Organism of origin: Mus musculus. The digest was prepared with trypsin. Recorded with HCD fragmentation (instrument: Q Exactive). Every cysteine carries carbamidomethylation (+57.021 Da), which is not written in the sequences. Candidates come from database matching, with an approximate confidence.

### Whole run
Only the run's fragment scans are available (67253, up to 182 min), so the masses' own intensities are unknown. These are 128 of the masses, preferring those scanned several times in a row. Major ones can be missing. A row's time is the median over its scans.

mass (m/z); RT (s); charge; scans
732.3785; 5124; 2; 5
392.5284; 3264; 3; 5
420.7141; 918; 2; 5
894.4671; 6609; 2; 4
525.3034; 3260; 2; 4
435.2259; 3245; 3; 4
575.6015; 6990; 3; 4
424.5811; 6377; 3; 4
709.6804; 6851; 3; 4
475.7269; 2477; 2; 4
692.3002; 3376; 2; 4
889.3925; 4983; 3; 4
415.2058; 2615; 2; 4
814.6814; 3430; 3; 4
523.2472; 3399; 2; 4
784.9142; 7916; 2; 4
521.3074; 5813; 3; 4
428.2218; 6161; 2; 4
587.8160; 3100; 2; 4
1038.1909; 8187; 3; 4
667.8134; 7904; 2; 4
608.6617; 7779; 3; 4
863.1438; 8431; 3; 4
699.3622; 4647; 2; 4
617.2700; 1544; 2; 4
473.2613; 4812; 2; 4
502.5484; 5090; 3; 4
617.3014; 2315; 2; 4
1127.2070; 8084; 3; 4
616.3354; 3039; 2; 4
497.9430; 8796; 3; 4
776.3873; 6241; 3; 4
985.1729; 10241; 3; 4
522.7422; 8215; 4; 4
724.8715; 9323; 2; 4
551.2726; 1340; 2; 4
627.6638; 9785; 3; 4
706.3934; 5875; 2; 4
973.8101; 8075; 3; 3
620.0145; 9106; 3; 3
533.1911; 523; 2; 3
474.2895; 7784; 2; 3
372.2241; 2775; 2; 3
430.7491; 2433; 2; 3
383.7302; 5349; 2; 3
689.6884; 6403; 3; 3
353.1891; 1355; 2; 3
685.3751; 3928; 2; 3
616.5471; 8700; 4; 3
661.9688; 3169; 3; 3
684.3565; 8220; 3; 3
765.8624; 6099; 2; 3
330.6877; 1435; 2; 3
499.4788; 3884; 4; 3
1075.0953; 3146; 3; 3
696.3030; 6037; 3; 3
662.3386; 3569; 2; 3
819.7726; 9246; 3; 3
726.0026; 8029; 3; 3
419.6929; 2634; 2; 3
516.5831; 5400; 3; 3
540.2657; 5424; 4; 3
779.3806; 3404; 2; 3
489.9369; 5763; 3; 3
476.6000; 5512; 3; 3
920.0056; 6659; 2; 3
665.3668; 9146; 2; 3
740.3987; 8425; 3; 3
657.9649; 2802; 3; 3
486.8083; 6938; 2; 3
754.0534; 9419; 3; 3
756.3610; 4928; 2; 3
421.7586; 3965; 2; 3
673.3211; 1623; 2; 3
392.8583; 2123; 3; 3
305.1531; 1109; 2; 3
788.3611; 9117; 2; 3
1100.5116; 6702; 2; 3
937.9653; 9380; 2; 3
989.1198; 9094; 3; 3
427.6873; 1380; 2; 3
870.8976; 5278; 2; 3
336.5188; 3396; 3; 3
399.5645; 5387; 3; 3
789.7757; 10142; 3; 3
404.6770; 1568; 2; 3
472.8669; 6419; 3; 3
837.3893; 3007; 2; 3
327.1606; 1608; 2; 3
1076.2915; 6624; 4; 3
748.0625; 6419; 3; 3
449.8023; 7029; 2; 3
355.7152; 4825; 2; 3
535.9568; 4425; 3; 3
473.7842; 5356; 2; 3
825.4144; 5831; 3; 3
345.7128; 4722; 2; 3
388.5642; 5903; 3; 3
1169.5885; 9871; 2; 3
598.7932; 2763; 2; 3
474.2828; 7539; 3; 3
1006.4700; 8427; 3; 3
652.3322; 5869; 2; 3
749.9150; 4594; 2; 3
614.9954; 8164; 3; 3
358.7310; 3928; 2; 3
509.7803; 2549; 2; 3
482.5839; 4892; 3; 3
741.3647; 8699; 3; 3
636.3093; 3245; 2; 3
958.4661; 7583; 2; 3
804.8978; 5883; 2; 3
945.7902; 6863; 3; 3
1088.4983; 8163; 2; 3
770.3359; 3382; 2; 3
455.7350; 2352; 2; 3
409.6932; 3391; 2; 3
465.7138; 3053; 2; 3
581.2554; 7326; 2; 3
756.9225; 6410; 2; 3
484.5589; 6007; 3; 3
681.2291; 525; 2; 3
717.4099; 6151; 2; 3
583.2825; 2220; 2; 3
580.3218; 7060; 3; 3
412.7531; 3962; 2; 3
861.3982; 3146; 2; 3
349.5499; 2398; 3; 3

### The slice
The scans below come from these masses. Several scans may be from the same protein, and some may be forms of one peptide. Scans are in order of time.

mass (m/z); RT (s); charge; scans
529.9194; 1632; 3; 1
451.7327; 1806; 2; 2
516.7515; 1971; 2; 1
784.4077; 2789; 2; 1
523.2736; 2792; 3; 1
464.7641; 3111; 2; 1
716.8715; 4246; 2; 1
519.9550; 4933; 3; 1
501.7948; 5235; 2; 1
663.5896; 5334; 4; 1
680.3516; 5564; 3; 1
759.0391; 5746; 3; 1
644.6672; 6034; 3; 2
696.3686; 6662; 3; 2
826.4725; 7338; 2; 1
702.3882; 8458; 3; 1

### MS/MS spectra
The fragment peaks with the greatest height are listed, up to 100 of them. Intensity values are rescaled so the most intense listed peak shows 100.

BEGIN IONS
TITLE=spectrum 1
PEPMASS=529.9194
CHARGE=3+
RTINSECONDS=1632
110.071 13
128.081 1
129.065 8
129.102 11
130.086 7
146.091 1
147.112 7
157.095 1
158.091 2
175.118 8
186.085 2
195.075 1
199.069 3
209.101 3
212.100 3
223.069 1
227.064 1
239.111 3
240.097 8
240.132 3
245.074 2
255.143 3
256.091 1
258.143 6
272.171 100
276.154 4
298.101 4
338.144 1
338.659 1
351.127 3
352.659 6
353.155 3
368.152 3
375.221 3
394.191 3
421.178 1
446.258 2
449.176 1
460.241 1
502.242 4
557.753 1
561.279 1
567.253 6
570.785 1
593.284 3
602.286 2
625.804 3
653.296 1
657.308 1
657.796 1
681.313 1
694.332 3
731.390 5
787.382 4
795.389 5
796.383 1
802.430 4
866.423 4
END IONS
What each peak is:
m/z 147.112: y_1 +K
m/z 276.154: y_2 +E
m/z 375.221: y_3 +V
m/z 446.258: y_4 +A
m/z 694.332: y_6 +TM(ox)
m/z 795.389: y_7 +T
m/z 866.423: y_8 +A
m/z 502.242: y_9^2+ +H
m/z 602.286: y_11^2+ +AE
m/z 129.102: y_1-18
m/z 130.086: y_1-17
m/z 258.143: y_2-18
m/z 731.390: y_7-64
m/z 802.430: y_8-64
m/z 557.753: y_10-18^2+
m/z 593.284: y_11-18^2+
m/z 657.308: y_12-18^2+
m/z 657.796: y_12-17^2+
m/z 239.111: b_2-18
m/z 240.097: b_2-17
m/z 368.152: b_3-17
m/z 567.253: b_5-18
m/z 352.659: b_6-18^2+
m/z 353.155: b_6-17^2+
m/z 338.144: int AEH
m/z 110.071: H immonium
ID: QQQAEHATTM(ox)AVEK
Certainty: 99%
From: Rootletin (Crocc, Q8CJ40)

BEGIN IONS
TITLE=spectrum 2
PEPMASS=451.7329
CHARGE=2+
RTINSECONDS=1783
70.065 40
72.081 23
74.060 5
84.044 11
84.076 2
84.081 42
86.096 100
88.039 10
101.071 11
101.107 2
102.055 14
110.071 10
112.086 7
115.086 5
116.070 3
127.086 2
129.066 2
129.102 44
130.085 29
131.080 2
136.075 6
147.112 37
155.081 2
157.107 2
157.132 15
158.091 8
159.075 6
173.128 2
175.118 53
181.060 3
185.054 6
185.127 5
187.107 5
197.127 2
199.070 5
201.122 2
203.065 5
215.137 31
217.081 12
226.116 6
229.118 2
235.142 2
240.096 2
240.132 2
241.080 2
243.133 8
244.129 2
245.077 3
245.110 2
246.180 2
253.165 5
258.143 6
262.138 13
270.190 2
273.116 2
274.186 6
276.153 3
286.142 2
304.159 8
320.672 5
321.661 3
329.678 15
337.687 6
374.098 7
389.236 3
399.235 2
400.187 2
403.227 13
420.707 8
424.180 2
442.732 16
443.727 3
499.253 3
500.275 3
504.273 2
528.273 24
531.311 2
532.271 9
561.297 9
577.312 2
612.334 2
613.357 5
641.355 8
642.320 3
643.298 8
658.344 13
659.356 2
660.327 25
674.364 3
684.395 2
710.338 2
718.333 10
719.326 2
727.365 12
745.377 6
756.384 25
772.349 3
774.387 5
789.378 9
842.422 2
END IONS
What each peak is:
m/z 175.118: y_1 +R
m/z 304.159: y_2 +E
m/z 403.227: y_3 +V
m/z 532.271: y_4 +E
m/z 660.327: y_5 +Q
m/z 789.378: y_6 +E
m/z 243.133: b_2 +LE
m/z 157.107: y_1-18
m/z 158.091: y_1-17
m/z 642.320: y_5-18
m/z 643.298: y_5-17
m/z 321.661: y_5-18^2+
m/z 772.349: y_6-17
m/z 710.338: b_6-18
m/z 215.137: a_2
m/z 72.081: V immonium
m/z 84.044: E-18 immonium
m/z 86.096: L/I immonium
m/z 101.071: Q immonium
m/z 102.055: E immonium
m/z 112.086: R-17 immonium
ID: LEQEVER
Certainty: 99%
From: Rootletin (Crocc, Q8CJ40) (or a close relative)

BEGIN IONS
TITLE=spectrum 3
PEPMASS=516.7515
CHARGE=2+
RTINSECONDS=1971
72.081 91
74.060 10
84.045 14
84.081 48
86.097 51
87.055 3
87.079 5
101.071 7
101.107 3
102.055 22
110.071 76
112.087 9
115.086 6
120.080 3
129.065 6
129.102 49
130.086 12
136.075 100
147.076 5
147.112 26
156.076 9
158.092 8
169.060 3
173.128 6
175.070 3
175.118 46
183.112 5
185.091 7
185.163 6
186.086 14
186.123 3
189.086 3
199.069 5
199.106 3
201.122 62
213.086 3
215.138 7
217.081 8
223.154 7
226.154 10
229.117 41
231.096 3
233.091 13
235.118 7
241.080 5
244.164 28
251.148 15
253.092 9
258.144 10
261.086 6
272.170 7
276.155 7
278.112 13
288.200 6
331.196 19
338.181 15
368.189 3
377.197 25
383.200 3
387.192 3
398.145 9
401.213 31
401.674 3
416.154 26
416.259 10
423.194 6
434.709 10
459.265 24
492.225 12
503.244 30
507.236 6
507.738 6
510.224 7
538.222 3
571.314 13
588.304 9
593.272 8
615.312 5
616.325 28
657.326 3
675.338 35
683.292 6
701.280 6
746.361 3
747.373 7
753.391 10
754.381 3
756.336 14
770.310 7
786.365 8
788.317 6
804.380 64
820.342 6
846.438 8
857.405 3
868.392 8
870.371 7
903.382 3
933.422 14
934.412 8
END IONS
What each peak is:
m/z 175.118: y_1 +R
m/z 288.200: y_2 +L
m/z 459.265: y_4 +GN
m/z 588.304: y_5 +E
m/z 675.338: y_6 +S
m/z 804.380: y_7 +E
m/z 933.422: y_8 +E
m/z 229.117: b_2 +VE
m/z 158.092: y_1-17
m/z 657.326: y_6-18
m/z 786.365: y_7-18
m/z 201.122: a_2
m/z 72.081: V immonium
m/z 84.045: E-18 immonium
m/z 86.097: L/I immonium
m/z 87.055: N immonium
m/z 102.055: E immonium
m/z 112.087: R-17 immonium
ID: VEESEGNLR
Certainty: 99%
From: Rootletin (Crocc, Q8CJ40)

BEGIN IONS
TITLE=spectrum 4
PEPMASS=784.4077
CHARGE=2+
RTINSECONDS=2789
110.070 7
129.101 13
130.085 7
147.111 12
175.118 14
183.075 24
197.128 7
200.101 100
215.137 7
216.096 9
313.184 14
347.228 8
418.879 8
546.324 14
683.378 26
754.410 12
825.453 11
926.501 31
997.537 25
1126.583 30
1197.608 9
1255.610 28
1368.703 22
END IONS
What each peak is:
m/z 147.111: y_1 +K
m/z 347.228: y_3 +TV
m/z 546.324: y_5 +AQ
m/z 683.378: y_6 +H
m/z 754.410: y_7 +A
m/z 825.453: y_8 +A
m/z 926.501: y_9 +T
m/z 997.537: y_10 +A
m/z 1126.583: y_11 +E
m/z 1255.610: y_12 +E
m/z 1368.703: y_13 +L
m/z 200.101: b_2 +AQ
m/z 313.184: b_3 +L
m/z 129.101: y_1-18
m/z 130.085: y_1-17
m/z 183.075: b_2-17
m/z 110.070: H immonium
ID: AQLEEATAAHAQTVK
Certainty: 99%
From: Rootletin (Crocc, Q8CJ40)

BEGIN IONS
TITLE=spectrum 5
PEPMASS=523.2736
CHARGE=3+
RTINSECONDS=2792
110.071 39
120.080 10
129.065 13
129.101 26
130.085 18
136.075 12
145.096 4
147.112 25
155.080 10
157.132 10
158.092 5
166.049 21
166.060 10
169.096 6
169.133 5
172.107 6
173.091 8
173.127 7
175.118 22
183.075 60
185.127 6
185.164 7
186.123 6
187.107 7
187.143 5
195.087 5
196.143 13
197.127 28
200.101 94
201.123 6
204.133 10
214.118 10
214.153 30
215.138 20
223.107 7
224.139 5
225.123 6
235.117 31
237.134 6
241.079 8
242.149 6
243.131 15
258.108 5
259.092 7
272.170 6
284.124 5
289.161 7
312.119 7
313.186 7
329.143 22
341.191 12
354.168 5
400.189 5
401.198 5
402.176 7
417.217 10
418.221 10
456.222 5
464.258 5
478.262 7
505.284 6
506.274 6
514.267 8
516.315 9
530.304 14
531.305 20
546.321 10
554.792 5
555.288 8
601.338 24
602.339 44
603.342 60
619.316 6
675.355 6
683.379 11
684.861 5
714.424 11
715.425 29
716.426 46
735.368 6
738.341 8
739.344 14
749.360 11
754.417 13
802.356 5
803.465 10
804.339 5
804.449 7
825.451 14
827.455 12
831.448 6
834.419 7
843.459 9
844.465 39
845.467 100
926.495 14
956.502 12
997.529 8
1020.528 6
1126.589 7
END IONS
Same neutral mass as scan 4, at another charge and at about the same time. Recurring here: that scan's y_1, y_5, y_6, y_7, y_8, y_9, y_10 and y_11.
What each peak is:
m/z 147.112: y_1 +K
m/z 546.321: y_5
m/z 683.379: y_6 +H
m/z 754.417: y_7 +A
m/z 825.451: y_8 +A
m/z 926.495: y_9 +T
m/z 997.529: y_10 +A
m/z 1126.589: y_11 +E
m/z 684.861: y_13^2+ +LE
m/z 200.101: b_2 +AQ
m/z 313.186: b_3 +L
m/z 129.101: y_1-18
m/z 130.085: y_1-17
m/z 554.792: y_11-18^2+
m/z 555.288: y_11-17^2+
m/z 619.316: y_12-18^2+
m/z 183.075: b_2-17
m/z 172.107: a_2
m/z 110.071: H immonium
ID: AQLEEATAAHAQTVK
Certainty: 99%
From: Rootletin (Crocc, Q8CJ40)
Probable co-eluting peptide: AQEIALQNR/2 at m/z 521.79, with y_1 175.118, y_2 289.161, b_3 329.143, y_3 417.217, y_4 530.304, y_5 601.338, y_6 714.424, y_7 843.459

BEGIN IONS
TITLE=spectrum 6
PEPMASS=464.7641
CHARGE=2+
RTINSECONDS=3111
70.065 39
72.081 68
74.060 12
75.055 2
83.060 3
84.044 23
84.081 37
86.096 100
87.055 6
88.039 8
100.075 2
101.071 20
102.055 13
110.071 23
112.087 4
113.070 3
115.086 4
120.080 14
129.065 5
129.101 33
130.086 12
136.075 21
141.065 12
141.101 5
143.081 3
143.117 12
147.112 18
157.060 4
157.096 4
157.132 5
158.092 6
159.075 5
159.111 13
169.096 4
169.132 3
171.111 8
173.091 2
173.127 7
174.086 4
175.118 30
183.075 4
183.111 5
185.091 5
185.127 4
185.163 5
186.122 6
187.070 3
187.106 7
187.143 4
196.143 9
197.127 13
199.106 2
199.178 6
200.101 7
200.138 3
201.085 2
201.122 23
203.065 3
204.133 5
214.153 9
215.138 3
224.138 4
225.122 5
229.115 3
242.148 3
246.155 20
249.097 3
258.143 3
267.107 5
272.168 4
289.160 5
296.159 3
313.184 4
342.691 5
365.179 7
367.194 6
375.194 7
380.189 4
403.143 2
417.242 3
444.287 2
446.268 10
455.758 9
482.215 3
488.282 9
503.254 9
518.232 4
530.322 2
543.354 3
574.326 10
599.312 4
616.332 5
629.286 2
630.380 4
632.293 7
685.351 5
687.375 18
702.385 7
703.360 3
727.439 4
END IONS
What each peak is:
m/z 175.118: y_1 +R
m/z 246.155: y_2 +A
m/z 375.194: y_3 +E
m/z 488.282: y_4 +L
m/z 616.332: y_5 +Q
m/z 687.375: y_6 +A
m/z 242.148: b_2 +QL
m/z 313.184: b_3 +A
m/z 158.092: y_1-17
m/z 599.312: y_5-17
m/z 224.138: b_2-18
m/z 225.122: b_2-17
m/z 296.159: b_3-17
m/z 101.071: a_1
m/z 214.153: a_2
m/z 455.758: p-18^2+
m/z 84.044: E-18 immonium
m/z 86.096: L/I immonium
m/z 102.055: E immonium
m/z 112.087: R-17 immonium
ID: QLAQLEAR
Certainty: 99%
From: Rootletin (Crocc, Q8CJ40)

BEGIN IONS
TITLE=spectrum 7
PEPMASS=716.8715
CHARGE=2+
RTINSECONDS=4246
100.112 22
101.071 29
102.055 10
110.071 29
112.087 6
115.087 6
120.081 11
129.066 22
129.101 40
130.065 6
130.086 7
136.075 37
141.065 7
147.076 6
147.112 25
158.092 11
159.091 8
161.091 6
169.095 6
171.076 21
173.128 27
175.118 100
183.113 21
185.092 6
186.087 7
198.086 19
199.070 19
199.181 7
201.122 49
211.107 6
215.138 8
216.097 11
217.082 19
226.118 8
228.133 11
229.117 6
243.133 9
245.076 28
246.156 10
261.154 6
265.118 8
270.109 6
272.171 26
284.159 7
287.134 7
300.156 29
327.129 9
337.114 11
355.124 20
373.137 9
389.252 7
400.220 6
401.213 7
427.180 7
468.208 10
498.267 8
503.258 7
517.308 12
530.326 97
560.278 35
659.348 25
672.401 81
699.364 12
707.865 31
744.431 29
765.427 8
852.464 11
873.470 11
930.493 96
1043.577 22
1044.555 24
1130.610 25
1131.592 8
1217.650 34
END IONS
What each peak is:
m/z 175.118: y_1 +R
m/z 389.252: y_3 +TL
m/z 517.308: y_4 +Q
m/z 744.431: y_6 +QV
m/z 873.470: y_7 +E
m/z 930.493: y_8 +G
m/z 1043.577: y_9 +L
m/z 1130.610: y_10 +S
m/z 1217.650: y_11 +S
m/z 216.097: b_2 +QS
m/z 158.092: y_1-17
m/z 198.086: b_2-18
m/z 199.070: b_2-17
m/z 373.137: b_4-17
m/z 101.071: a_1
m/z 707.865: p-18^2+
m/z 300.156: int LGE
m/z 102.055: E immonium
m/z 112.087: R-17 immonium
ID: QSSSLGEQVQTLR
Certainty: 99%
From: Rootletin (Crocc, Q8CJ40)

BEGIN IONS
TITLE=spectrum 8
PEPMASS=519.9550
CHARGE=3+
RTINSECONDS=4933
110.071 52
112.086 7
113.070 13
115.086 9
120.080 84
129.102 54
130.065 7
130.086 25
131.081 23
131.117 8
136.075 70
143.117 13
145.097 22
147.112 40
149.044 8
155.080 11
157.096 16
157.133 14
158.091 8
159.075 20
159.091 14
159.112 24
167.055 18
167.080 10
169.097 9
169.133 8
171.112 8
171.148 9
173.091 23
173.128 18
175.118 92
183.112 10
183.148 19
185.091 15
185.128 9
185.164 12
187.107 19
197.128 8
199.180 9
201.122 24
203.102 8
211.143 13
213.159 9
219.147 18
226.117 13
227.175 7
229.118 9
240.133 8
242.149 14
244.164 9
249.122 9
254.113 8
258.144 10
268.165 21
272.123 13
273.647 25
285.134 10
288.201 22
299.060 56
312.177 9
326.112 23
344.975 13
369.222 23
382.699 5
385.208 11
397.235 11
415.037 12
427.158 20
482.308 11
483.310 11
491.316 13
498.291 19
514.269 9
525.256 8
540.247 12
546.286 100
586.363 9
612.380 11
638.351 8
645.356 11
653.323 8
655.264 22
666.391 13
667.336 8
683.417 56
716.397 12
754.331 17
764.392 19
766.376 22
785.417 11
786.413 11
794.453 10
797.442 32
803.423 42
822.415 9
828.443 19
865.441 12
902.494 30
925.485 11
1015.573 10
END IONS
What each peak is:
m/z 175.118: y_1 +R
m/z 312.177: y_2 +H
m/z 546.286: y_4 +PH
m/z 273.647: y_4^2+
m/z 645.356: y_5 +V
m/z 716.397: y_6 +A
m/z 803.423: y_7 +S
m/z 902.494: y_8 +V
m/z 1015.573: y_9 +L
m/z 159.075: b_2 +GT
m/z 158.091: y_1-17
m/z 785.417: y_7-18
m/z 638.351: b_7-18
m/z 131.081: a_2
m/z 240.133: int VSA-18
m/z 254.113: int PSS-18
m/z 258.144: int VSA
m/z 268.165: int AVP
m/z 272.123: int PSS
m/z 385.208: int PSSL
m/z 498.291: int PSSLL
m/z 110.071: H immonium
m/z 112.086: R-17 immonium
ID: GTPSSLLVSAVPHHR
Certainty: 99%
From: Myotubularin-related protein 5 (Sbf1, Q6ZPE2)

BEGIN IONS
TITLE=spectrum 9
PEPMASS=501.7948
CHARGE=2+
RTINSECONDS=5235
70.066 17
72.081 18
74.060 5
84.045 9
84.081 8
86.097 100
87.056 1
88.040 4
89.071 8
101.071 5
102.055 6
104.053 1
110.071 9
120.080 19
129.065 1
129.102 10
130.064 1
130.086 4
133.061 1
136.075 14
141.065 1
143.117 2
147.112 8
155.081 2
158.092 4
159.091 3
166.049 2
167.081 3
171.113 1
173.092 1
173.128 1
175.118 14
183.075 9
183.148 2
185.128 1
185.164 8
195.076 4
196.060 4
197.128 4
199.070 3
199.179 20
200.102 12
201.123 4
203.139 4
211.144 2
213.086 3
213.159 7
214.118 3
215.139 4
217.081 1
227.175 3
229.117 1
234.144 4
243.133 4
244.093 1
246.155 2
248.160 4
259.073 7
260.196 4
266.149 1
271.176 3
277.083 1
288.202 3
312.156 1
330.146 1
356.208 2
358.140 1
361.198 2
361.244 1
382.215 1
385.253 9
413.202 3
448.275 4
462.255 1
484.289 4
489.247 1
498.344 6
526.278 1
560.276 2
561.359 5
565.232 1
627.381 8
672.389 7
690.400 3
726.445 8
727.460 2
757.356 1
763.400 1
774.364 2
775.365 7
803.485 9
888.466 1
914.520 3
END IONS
What each peak is:
m/z 147.112: y_1 +K
m/z 248.160: y_2 +T
m/z 361.244: y_3 +L
m/z 448.275: y_4 +S
m/z 561.359: y_5 +L
m/z 690.400: y_6 +E
m/z 803.485: y_7 +L
m/z 200.102: b_2 +AQ
m/z 129.102: y_1-18
m/z 130.086: y_1-17
m/z 672.389: y_6-18
m/z 914.520: y_8-17
m/z 183.075: b_2-17
m/z 74.060: T immonium
m/z 84.045: E-18 immonium
m/z 84.081: K-17 immonium
m/z 86.097: L/I immonium
m/z 101.071: Q immonium
m/z 102.055: E immonium
ID: AQLELSLTK
Certainty: 99%
From: Rootletin (Crocc, Q8CJ40)

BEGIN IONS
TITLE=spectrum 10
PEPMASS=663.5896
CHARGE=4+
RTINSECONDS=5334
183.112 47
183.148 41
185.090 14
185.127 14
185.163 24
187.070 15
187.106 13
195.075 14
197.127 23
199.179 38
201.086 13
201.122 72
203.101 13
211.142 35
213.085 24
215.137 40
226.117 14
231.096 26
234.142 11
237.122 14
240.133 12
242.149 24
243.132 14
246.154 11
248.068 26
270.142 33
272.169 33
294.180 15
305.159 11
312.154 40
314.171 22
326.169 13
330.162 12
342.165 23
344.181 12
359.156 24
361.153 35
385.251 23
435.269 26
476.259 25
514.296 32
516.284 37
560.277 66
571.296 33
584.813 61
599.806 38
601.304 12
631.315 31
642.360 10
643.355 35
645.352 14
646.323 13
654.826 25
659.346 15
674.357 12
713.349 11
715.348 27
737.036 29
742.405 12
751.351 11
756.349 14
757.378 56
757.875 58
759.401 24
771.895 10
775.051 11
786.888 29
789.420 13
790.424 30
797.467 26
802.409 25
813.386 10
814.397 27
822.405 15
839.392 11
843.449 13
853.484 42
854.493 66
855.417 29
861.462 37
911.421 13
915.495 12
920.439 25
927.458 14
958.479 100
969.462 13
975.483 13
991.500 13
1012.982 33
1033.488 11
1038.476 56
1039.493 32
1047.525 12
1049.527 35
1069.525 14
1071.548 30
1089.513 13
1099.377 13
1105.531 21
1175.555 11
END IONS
What each peak is:
m/z 516.284: y_4
m/z 631.315: y_5 +D
m/z 759.401: y_6 +K
m/z 975.483: y_8 +SE
m/z 1089.513: y_9 +N
m/z 786.888: y_13^2+
m/z 855.417: y_14^2+ +H
m/z 969.462: y_16^2+ +VE
m/z 1012.982: y_17^2+ +S
m/z 1069.525: y_18^2+ +L
m/z 713.349: y_18^3+
m/z 737.036: y_19^3+ +A
m/z 201.122: b_2 +VT
m/z 330.162: b_3 +E
m/z 514.296: b_5 +LA
m/z 674.357: b_18^3+
m/z 911.421: y_15-17^2+
m/z 183.112: b_2-18
m/z 312.154: b_3-18
m/z 659.346: p-17^4+
m/z 314.171: int ELA
m/z 326.169: int TEL-18
m/z 344.181: int TEL
ID: VTELALSVEHLQNQNSEKDQVNR
Certainty: 99%
From: Rootletin (Crocc, Q8CJ40)

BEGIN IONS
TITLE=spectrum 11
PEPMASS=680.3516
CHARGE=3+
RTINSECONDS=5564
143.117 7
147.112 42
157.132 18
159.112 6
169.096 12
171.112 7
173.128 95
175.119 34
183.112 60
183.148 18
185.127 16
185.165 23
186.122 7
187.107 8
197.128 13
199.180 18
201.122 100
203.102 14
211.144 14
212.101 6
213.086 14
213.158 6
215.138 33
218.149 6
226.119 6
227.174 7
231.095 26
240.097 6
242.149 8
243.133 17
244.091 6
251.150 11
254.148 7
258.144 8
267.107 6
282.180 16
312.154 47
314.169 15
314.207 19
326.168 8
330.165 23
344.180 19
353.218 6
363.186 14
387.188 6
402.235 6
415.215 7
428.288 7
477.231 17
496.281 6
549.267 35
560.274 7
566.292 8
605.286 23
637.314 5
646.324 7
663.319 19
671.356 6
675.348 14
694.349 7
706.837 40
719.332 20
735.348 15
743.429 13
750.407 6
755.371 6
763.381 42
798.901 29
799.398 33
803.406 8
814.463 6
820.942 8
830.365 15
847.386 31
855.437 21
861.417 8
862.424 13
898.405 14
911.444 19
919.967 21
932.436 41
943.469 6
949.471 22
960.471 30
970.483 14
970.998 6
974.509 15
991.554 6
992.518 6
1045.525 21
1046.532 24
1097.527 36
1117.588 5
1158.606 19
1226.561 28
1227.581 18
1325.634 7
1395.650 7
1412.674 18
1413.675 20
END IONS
Against scan 10, this peptide measures about 612.30 Da lighter. Recurring here: scan 10's b_2 and b_3. Moved by the same mass, divided by the ion's charge: that scan's y_8 to 363.186 (y_3 here), y_14^2+ to 549.267 (y_9^2+ here), y_16^2+ to 663.319 (y_11^2+ here), y_17^2+ to 706.837 (y_12^2+ here), y_18^2+ to 763.381 (y_13^2+ here).
What each peak is:
m/z 147.112: y_1 +K
m/z 363.186: y_3 +SE
m/z 477.231: y_4 +N
m/z 605.286: y_5 +Q
m/z 719.332: y_6 +N
m/z 847.386: y_7 +Q
m/z 960.471: y_8 +L
m/z 1097.527: y_9 +H
m/z 549.267: y_9^2+
m/z 1226.561: y_10 +E
m/z 1325.634: y_11 +V
m/z 663.319: y_11^2+
m/z 1412.674: y_12 +S
m/z 706.837: y_12^2+
m/z 763.381: y_13^2+ +L
m/z 798.901: y_14^2+ +A
m/z 855.437: y_15^2+ +L
m/z 919.967: y_16^2+ +E
m/z 970.483: y_17^2+ +T
m/z 201.122: b_2 +VT
m/z 330.165: b_3 +E
m/z 258.144: y_2-18
m/z 830.365: y_7-17
m/z 1395.650: y_12-17
m/z 911.444: y_16-17^2+
m/z 183.112: b_2-18
m/z 312.154: b_3-18
m/z 496.281: b_5-18
m/z 173.128: a_2
m/z 157.132: int LA-28
m/z 159.112: int SV-28
m/z 169.096: int SV-18
m/z 185.127: int LA
m/z 187.107: int SV
m/z 203.102: int TE-28
m/z 213.086: int TE-18
m/z 215.138: int EL-28
m/z 231.095: int TE
m/z 242.149: int LQ
m/z 243.133: int EL
m/z 251.150: int HL
m/z 267.107: int EH
m/z 314.169: int ELA
m/z 326.168: int TEL-18
m/z 344.180: int TEL
m/z 415.215: int TELA
m/z 799.398: y_14^2+ 13C
m/z 1413.675: y_12 13C
ID: VTELALSVEHLQNQNSEK
Certainty: 99%
From: Rootletin (Crocc, Q8CJ40)

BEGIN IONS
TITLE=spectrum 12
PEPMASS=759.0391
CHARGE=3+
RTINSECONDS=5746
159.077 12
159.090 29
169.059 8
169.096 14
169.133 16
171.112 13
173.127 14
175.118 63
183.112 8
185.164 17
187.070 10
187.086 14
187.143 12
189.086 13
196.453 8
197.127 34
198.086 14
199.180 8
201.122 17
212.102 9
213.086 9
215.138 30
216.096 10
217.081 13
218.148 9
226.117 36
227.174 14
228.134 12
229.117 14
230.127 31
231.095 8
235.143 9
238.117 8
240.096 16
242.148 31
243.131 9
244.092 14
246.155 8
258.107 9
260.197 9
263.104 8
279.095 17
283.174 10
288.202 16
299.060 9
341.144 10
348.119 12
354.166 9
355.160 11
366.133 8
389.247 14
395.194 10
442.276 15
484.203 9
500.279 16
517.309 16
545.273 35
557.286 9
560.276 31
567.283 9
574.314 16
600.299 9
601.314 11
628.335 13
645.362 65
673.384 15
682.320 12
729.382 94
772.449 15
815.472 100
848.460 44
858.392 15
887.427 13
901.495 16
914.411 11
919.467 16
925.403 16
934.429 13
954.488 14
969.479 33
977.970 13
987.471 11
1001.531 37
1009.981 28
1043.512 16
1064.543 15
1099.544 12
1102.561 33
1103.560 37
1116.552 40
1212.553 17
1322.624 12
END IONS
What each peak is:
m/z 175.118: y_1 +R
m/z 288.202: y_2 +L
m/z 389.247: y_3 +T
m/z 517.309: y_4 +Q
m/z 645.362: y_5 +Q
m/z 815.472: y_7 +GL
m/z 1001.531: y_9 +GE
m/z 1116.552: y_10 +D
m/z 242.148: b_2 +LQ
m/z 600.299: b_5 +EQT
m/z 500.279: y_4-17
m/z 628.335: y_5-17
m/z 1099.544: y_10-17
m/z 354.166: b_3-17
m/z 244.092: int GEG
ID: LQEQTTLDTEDGEGLQQTLR
Certainty: 99%
From: Rootletin (Crocc, Q8CJ40)

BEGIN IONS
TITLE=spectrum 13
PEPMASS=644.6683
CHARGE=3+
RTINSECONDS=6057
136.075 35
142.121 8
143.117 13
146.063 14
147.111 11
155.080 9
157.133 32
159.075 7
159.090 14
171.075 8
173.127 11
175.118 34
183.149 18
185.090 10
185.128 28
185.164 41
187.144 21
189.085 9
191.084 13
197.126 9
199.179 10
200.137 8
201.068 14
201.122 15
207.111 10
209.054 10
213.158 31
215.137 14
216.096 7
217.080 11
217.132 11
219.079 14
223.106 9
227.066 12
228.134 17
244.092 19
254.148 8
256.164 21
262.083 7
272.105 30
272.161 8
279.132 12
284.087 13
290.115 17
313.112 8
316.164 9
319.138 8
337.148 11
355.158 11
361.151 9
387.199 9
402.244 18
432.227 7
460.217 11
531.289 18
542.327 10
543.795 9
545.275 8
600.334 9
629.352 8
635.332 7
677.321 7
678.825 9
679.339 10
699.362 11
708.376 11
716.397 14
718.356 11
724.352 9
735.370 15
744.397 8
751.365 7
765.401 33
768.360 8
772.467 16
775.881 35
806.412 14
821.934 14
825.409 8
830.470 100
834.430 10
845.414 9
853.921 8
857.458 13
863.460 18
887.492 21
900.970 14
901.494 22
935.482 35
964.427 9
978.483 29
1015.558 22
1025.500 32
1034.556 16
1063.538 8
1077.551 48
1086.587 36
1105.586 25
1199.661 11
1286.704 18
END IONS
What each peak is:
m/z 175.118: y_1 +R
m/z 402.244: y_3 +LN
m/z 531.289: y_4 +E
m/z 772.467: y_6 +KL
m/z 887.492: y_7 +D
m/z 1015.558: y_8 +Q
m/z 1086.587: y_9 +A
m/z 543.795: y_9^2+
m/z 1199.661: y_10 +L
m/z 600.334: y_10^2+
m/z 1286.704: y_11 +S
m/z 708.376: y_12^2+ +E
m/z 765.401: y_13^2+ +N
m/z 821.934: y_14^2+ +L
m/z 857.458: y_15^2+ +A
m/z 900.970: y_16^2+ +S
m/z 219.079: b_2 +MS
m/z 290.115: b_3 +A
m/z 699.362: y_12-18^2+
m/z 201.068: b_2-18
m/z 272.105: b_3-18
m/z 191.084: a_2
m/z 254.148: int SAL-18
m/z 272.161: int SAL
ID: MSALNESLAQDKLELNR
Certainty: 99%
From: Rootletin (Crocc, Q8CJ40)

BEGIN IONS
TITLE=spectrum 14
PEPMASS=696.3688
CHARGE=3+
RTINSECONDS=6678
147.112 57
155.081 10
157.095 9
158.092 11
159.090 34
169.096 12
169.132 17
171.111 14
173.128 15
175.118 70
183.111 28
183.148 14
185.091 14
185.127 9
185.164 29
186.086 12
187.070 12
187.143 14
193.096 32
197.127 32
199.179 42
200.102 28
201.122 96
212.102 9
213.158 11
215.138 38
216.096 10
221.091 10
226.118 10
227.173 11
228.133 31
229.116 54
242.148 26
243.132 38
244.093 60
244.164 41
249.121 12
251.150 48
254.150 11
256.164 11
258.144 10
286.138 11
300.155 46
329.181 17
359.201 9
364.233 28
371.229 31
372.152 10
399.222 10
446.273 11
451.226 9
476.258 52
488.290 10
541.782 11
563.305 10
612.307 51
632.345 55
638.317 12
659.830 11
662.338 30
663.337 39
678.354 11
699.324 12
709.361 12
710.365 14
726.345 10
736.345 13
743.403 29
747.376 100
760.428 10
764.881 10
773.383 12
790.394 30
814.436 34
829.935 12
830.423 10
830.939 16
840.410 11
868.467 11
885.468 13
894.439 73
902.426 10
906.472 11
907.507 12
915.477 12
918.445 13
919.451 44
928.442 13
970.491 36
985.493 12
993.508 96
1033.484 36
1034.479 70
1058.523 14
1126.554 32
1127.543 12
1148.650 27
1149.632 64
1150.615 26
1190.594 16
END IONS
What each peak is:
m/z 175.118: y_1 +R
m/z 446.273: y_4 +LSA
m/z 760.428: y_7 +KAD
m/z 1190.594: y_11
m/z 659.830: y_12^2+ +Q
m/z 709.361: y_13^2+ +V
m/z 773.383: y_14^2+ +Q
m/z 829.935: y_15^2+ +L
m/z 229.116: b_2 +DL
m/z 300.155: b_3 +A
m/z 158.092: y_1-17
m/z 743.403: y_7-17
m/z 764.881: y_14-17^2+
m/z 201.122: a_2
ID: DLAQLQVQSDLDKADLSAR at M+1
Certainty: 98%
From: Rootletin (Crocc, Q8CJ40)

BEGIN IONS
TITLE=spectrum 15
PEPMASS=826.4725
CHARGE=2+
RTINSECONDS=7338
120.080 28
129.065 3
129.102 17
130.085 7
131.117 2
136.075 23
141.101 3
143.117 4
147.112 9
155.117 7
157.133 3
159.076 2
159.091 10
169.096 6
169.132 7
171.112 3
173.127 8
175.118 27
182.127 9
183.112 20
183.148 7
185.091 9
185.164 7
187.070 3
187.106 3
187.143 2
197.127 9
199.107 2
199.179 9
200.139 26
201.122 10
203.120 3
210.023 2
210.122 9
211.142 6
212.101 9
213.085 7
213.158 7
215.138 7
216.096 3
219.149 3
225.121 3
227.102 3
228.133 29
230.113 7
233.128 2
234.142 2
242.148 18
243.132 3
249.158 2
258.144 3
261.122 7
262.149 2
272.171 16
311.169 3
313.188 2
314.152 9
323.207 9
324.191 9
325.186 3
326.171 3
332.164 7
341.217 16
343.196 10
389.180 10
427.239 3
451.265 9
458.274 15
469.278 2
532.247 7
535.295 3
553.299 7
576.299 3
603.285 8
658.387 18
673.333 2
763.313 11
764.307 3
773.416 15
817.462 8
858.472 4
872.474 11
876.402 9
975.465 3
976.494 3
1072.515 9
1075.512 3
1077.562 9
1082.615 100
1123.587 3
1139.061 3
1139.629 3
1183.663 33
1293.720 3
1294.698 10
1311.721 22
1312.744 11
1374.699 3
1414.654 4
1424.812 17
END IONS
What each peak is:
m/z 175.118: y_1 +R
m/z 262.149: y_2 +S
m/z 458.274: y_4 +PV
m/z 658.387: y_6 +SL
m/z 773.416: y_7 +D
m/z 872.474: y_8 +V
m/z 1082.615: y_10 +PL
m/z 1183.663: y_11 +T
m/z 1311.721: y_12 +Q
m/z 1424.812: y_13 +I
m/z 228.133: b_2 +QV
m/z 341.217: b_3 +I
m/z 469.278: b_4 +Q
m/z 1293.720: y_12-18
m/z 1294.698: y_12-17
m/z 210.122: b_2-18
m/z 323.207: b_3-18
m/z 324.191: b_3-17
m/z 451.265: b_4-18
m/z 553.299: b_5-17
m/z 200.139: a_2
m/z 817.462: p-18^2+
m/z 169.096: int VS-18
m/z 169.132: int PV-28
m/z 171.112: int TP-28
m/z 173.127: int SL-28
m/z 183.112: int SL-18
m/z 183.148: int PL-28
m/z 185.164: int VI-28
m/z 187.106: int VS
m/z 197.127: int PV
m/z 199.107: int TP
m/z 201.122: int SL
m/z 211.142: int PL
m/z 212.101: int QT-18
m/z 213.158: int VI
m/z 230.113: int QT
m/z 242.148: int IQ
m/z 325.186: int IQT-18
m/z 343.196: int IQT
ID: QVIQTPLVDSLPVSR
Certainty: 99%
From: Myotubularin-related protein 5 (Sbf1, Q6ZPE2)

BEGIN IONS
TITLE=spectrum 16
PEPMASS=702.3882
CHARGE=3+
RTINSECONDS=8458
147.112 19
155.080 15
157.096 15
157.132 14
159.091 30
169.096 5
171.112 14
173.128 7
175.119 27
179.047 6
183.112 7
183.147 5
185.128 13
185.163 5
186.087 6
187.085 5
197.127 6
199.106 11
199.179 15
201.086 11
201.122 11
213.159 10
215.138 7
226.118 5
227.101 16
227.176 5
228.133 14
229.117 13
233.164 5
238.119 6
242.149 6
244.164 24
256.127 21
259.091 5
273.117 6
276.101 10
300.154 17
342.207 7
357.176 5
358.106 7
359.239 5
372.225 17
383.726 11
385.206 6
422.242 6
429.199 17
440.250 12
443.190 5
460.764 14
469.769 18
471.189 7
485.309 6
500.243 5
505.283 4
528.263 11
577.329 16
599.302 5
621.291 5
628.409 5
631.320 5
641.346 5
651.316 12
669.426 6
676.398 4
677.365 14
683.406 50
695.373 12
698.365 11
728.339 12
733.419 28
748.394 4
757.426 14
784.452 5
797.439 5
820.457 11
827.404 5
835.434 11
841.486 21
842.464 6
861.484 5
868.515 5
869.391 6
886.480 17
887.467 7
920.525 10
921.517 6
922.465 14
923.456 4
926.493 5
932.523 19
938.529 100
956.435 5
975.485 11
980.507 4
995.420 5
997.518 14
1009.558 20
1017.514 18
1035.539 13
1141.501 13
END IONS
What each peak is:
m/z 147.112: y_1 +K
m/z 244.164: y_2 +P
m/z 372.225: y_4 +GA
m/z 485.309: y_5 +I
m/z 683.406: y_7 +PT
m/z 342.207: y_7^2+
m/z 784.452: y_8 +T
m/z 841.486: y_9 +G
m/z 938.529: y_10 +P
m/z 469.769: y_10^2+
m/z 1009.558: y_11 +A
m/z 505.283: y_11^2+
m/z 157.096: b_2 +GV
m/z 385.206: b_4 +ID
m/z 698.365: b_7 +LAE
m/z 797.439: b_8 +V
m/z 926.493: b_9 +E
m/z 997.518: b_10 +A
m/z 383.726: y_8-18^2+
m/z 920.525: y_10-18
m/z 921.517: y_10-17
m/z 460.764: y_10-18^2+
m/z 226.118: int APG
m/z 238.119: int PGT-18
m/z 242.149: int AVA
m/z 256.127: int PGT
m/z 300.154: int DLA
m/z 357.176: int GTPT
m/z 429.199: int DLAE
m/z 440.250: int PTIGA
ID: GVIDLAEVEAVAPGTPTIGAPK
Certainty: 99%
From: Myotubularin-related protein 5 (Sbf1, Q6ZPE2)

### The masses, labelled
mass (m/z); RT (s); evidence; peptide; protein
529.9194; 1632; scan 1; QQQAEHATTM(ox)AVEK; Crocc
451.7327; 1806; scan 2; LEQEVER; Crocc (or a close relative)
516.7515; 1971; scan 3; VEESEGNLR; Crocc
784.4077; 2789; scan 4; AQLEEATAAHAQTVK; Crocc
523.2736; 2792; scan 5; AQLEEATAAHAQTVK; Crocc
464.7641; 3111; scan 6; QLAQLEAR; Crocc
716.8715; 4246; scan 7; QSSSLGEQVQTLR; Crocc
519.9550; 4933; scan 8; GTPSSLLVSAVPHHR; Sbf1
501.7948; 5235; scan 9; AQLELSLTK; Crocc
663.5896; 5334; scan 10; VTELALSVEHLQNQNSEKDQVNR; Crocc
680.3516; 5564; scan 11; VTELALSVEHLQNQNSEK; Crocc
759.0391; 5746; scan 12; LQEQTTLDTEDGEGLQQTLR; Crocc
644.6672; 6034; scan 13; MSALNESLAQDKLELNR; Crocc
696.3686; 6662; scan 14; DLAQLQVQSDLDKADLSAR at M+1; Crocc
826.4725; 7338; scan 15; QVIQTPLVDSLPVSR; Sbf1
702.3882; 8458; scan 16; GVIDLAEVEAVAPGTPTIGAPK; Sbf1

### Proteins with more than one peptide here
- Scans 1, 2, 3, 4, 5, 6, 7, 9, 10, 11, 12, 13 and 14: 12 peptides of Rootletin (Crocc, Q8CJ40). These scans cover residues 382-423, 437-456, 719-727, 742-758, 774-787, 796-802, 920-927, 1123-1137, 1710-1718 and 1776-1788 of its 2009 residues. 1 of the peptides could also come from a close relative.
- Scans 8, 15 and 16: 3 peptides of Myotubularin-related protein 5 (Sbf1, Q6ZPE2). These scans cover residues 194-208, 1692-1706 and 1805-1826 of its 1867 residues.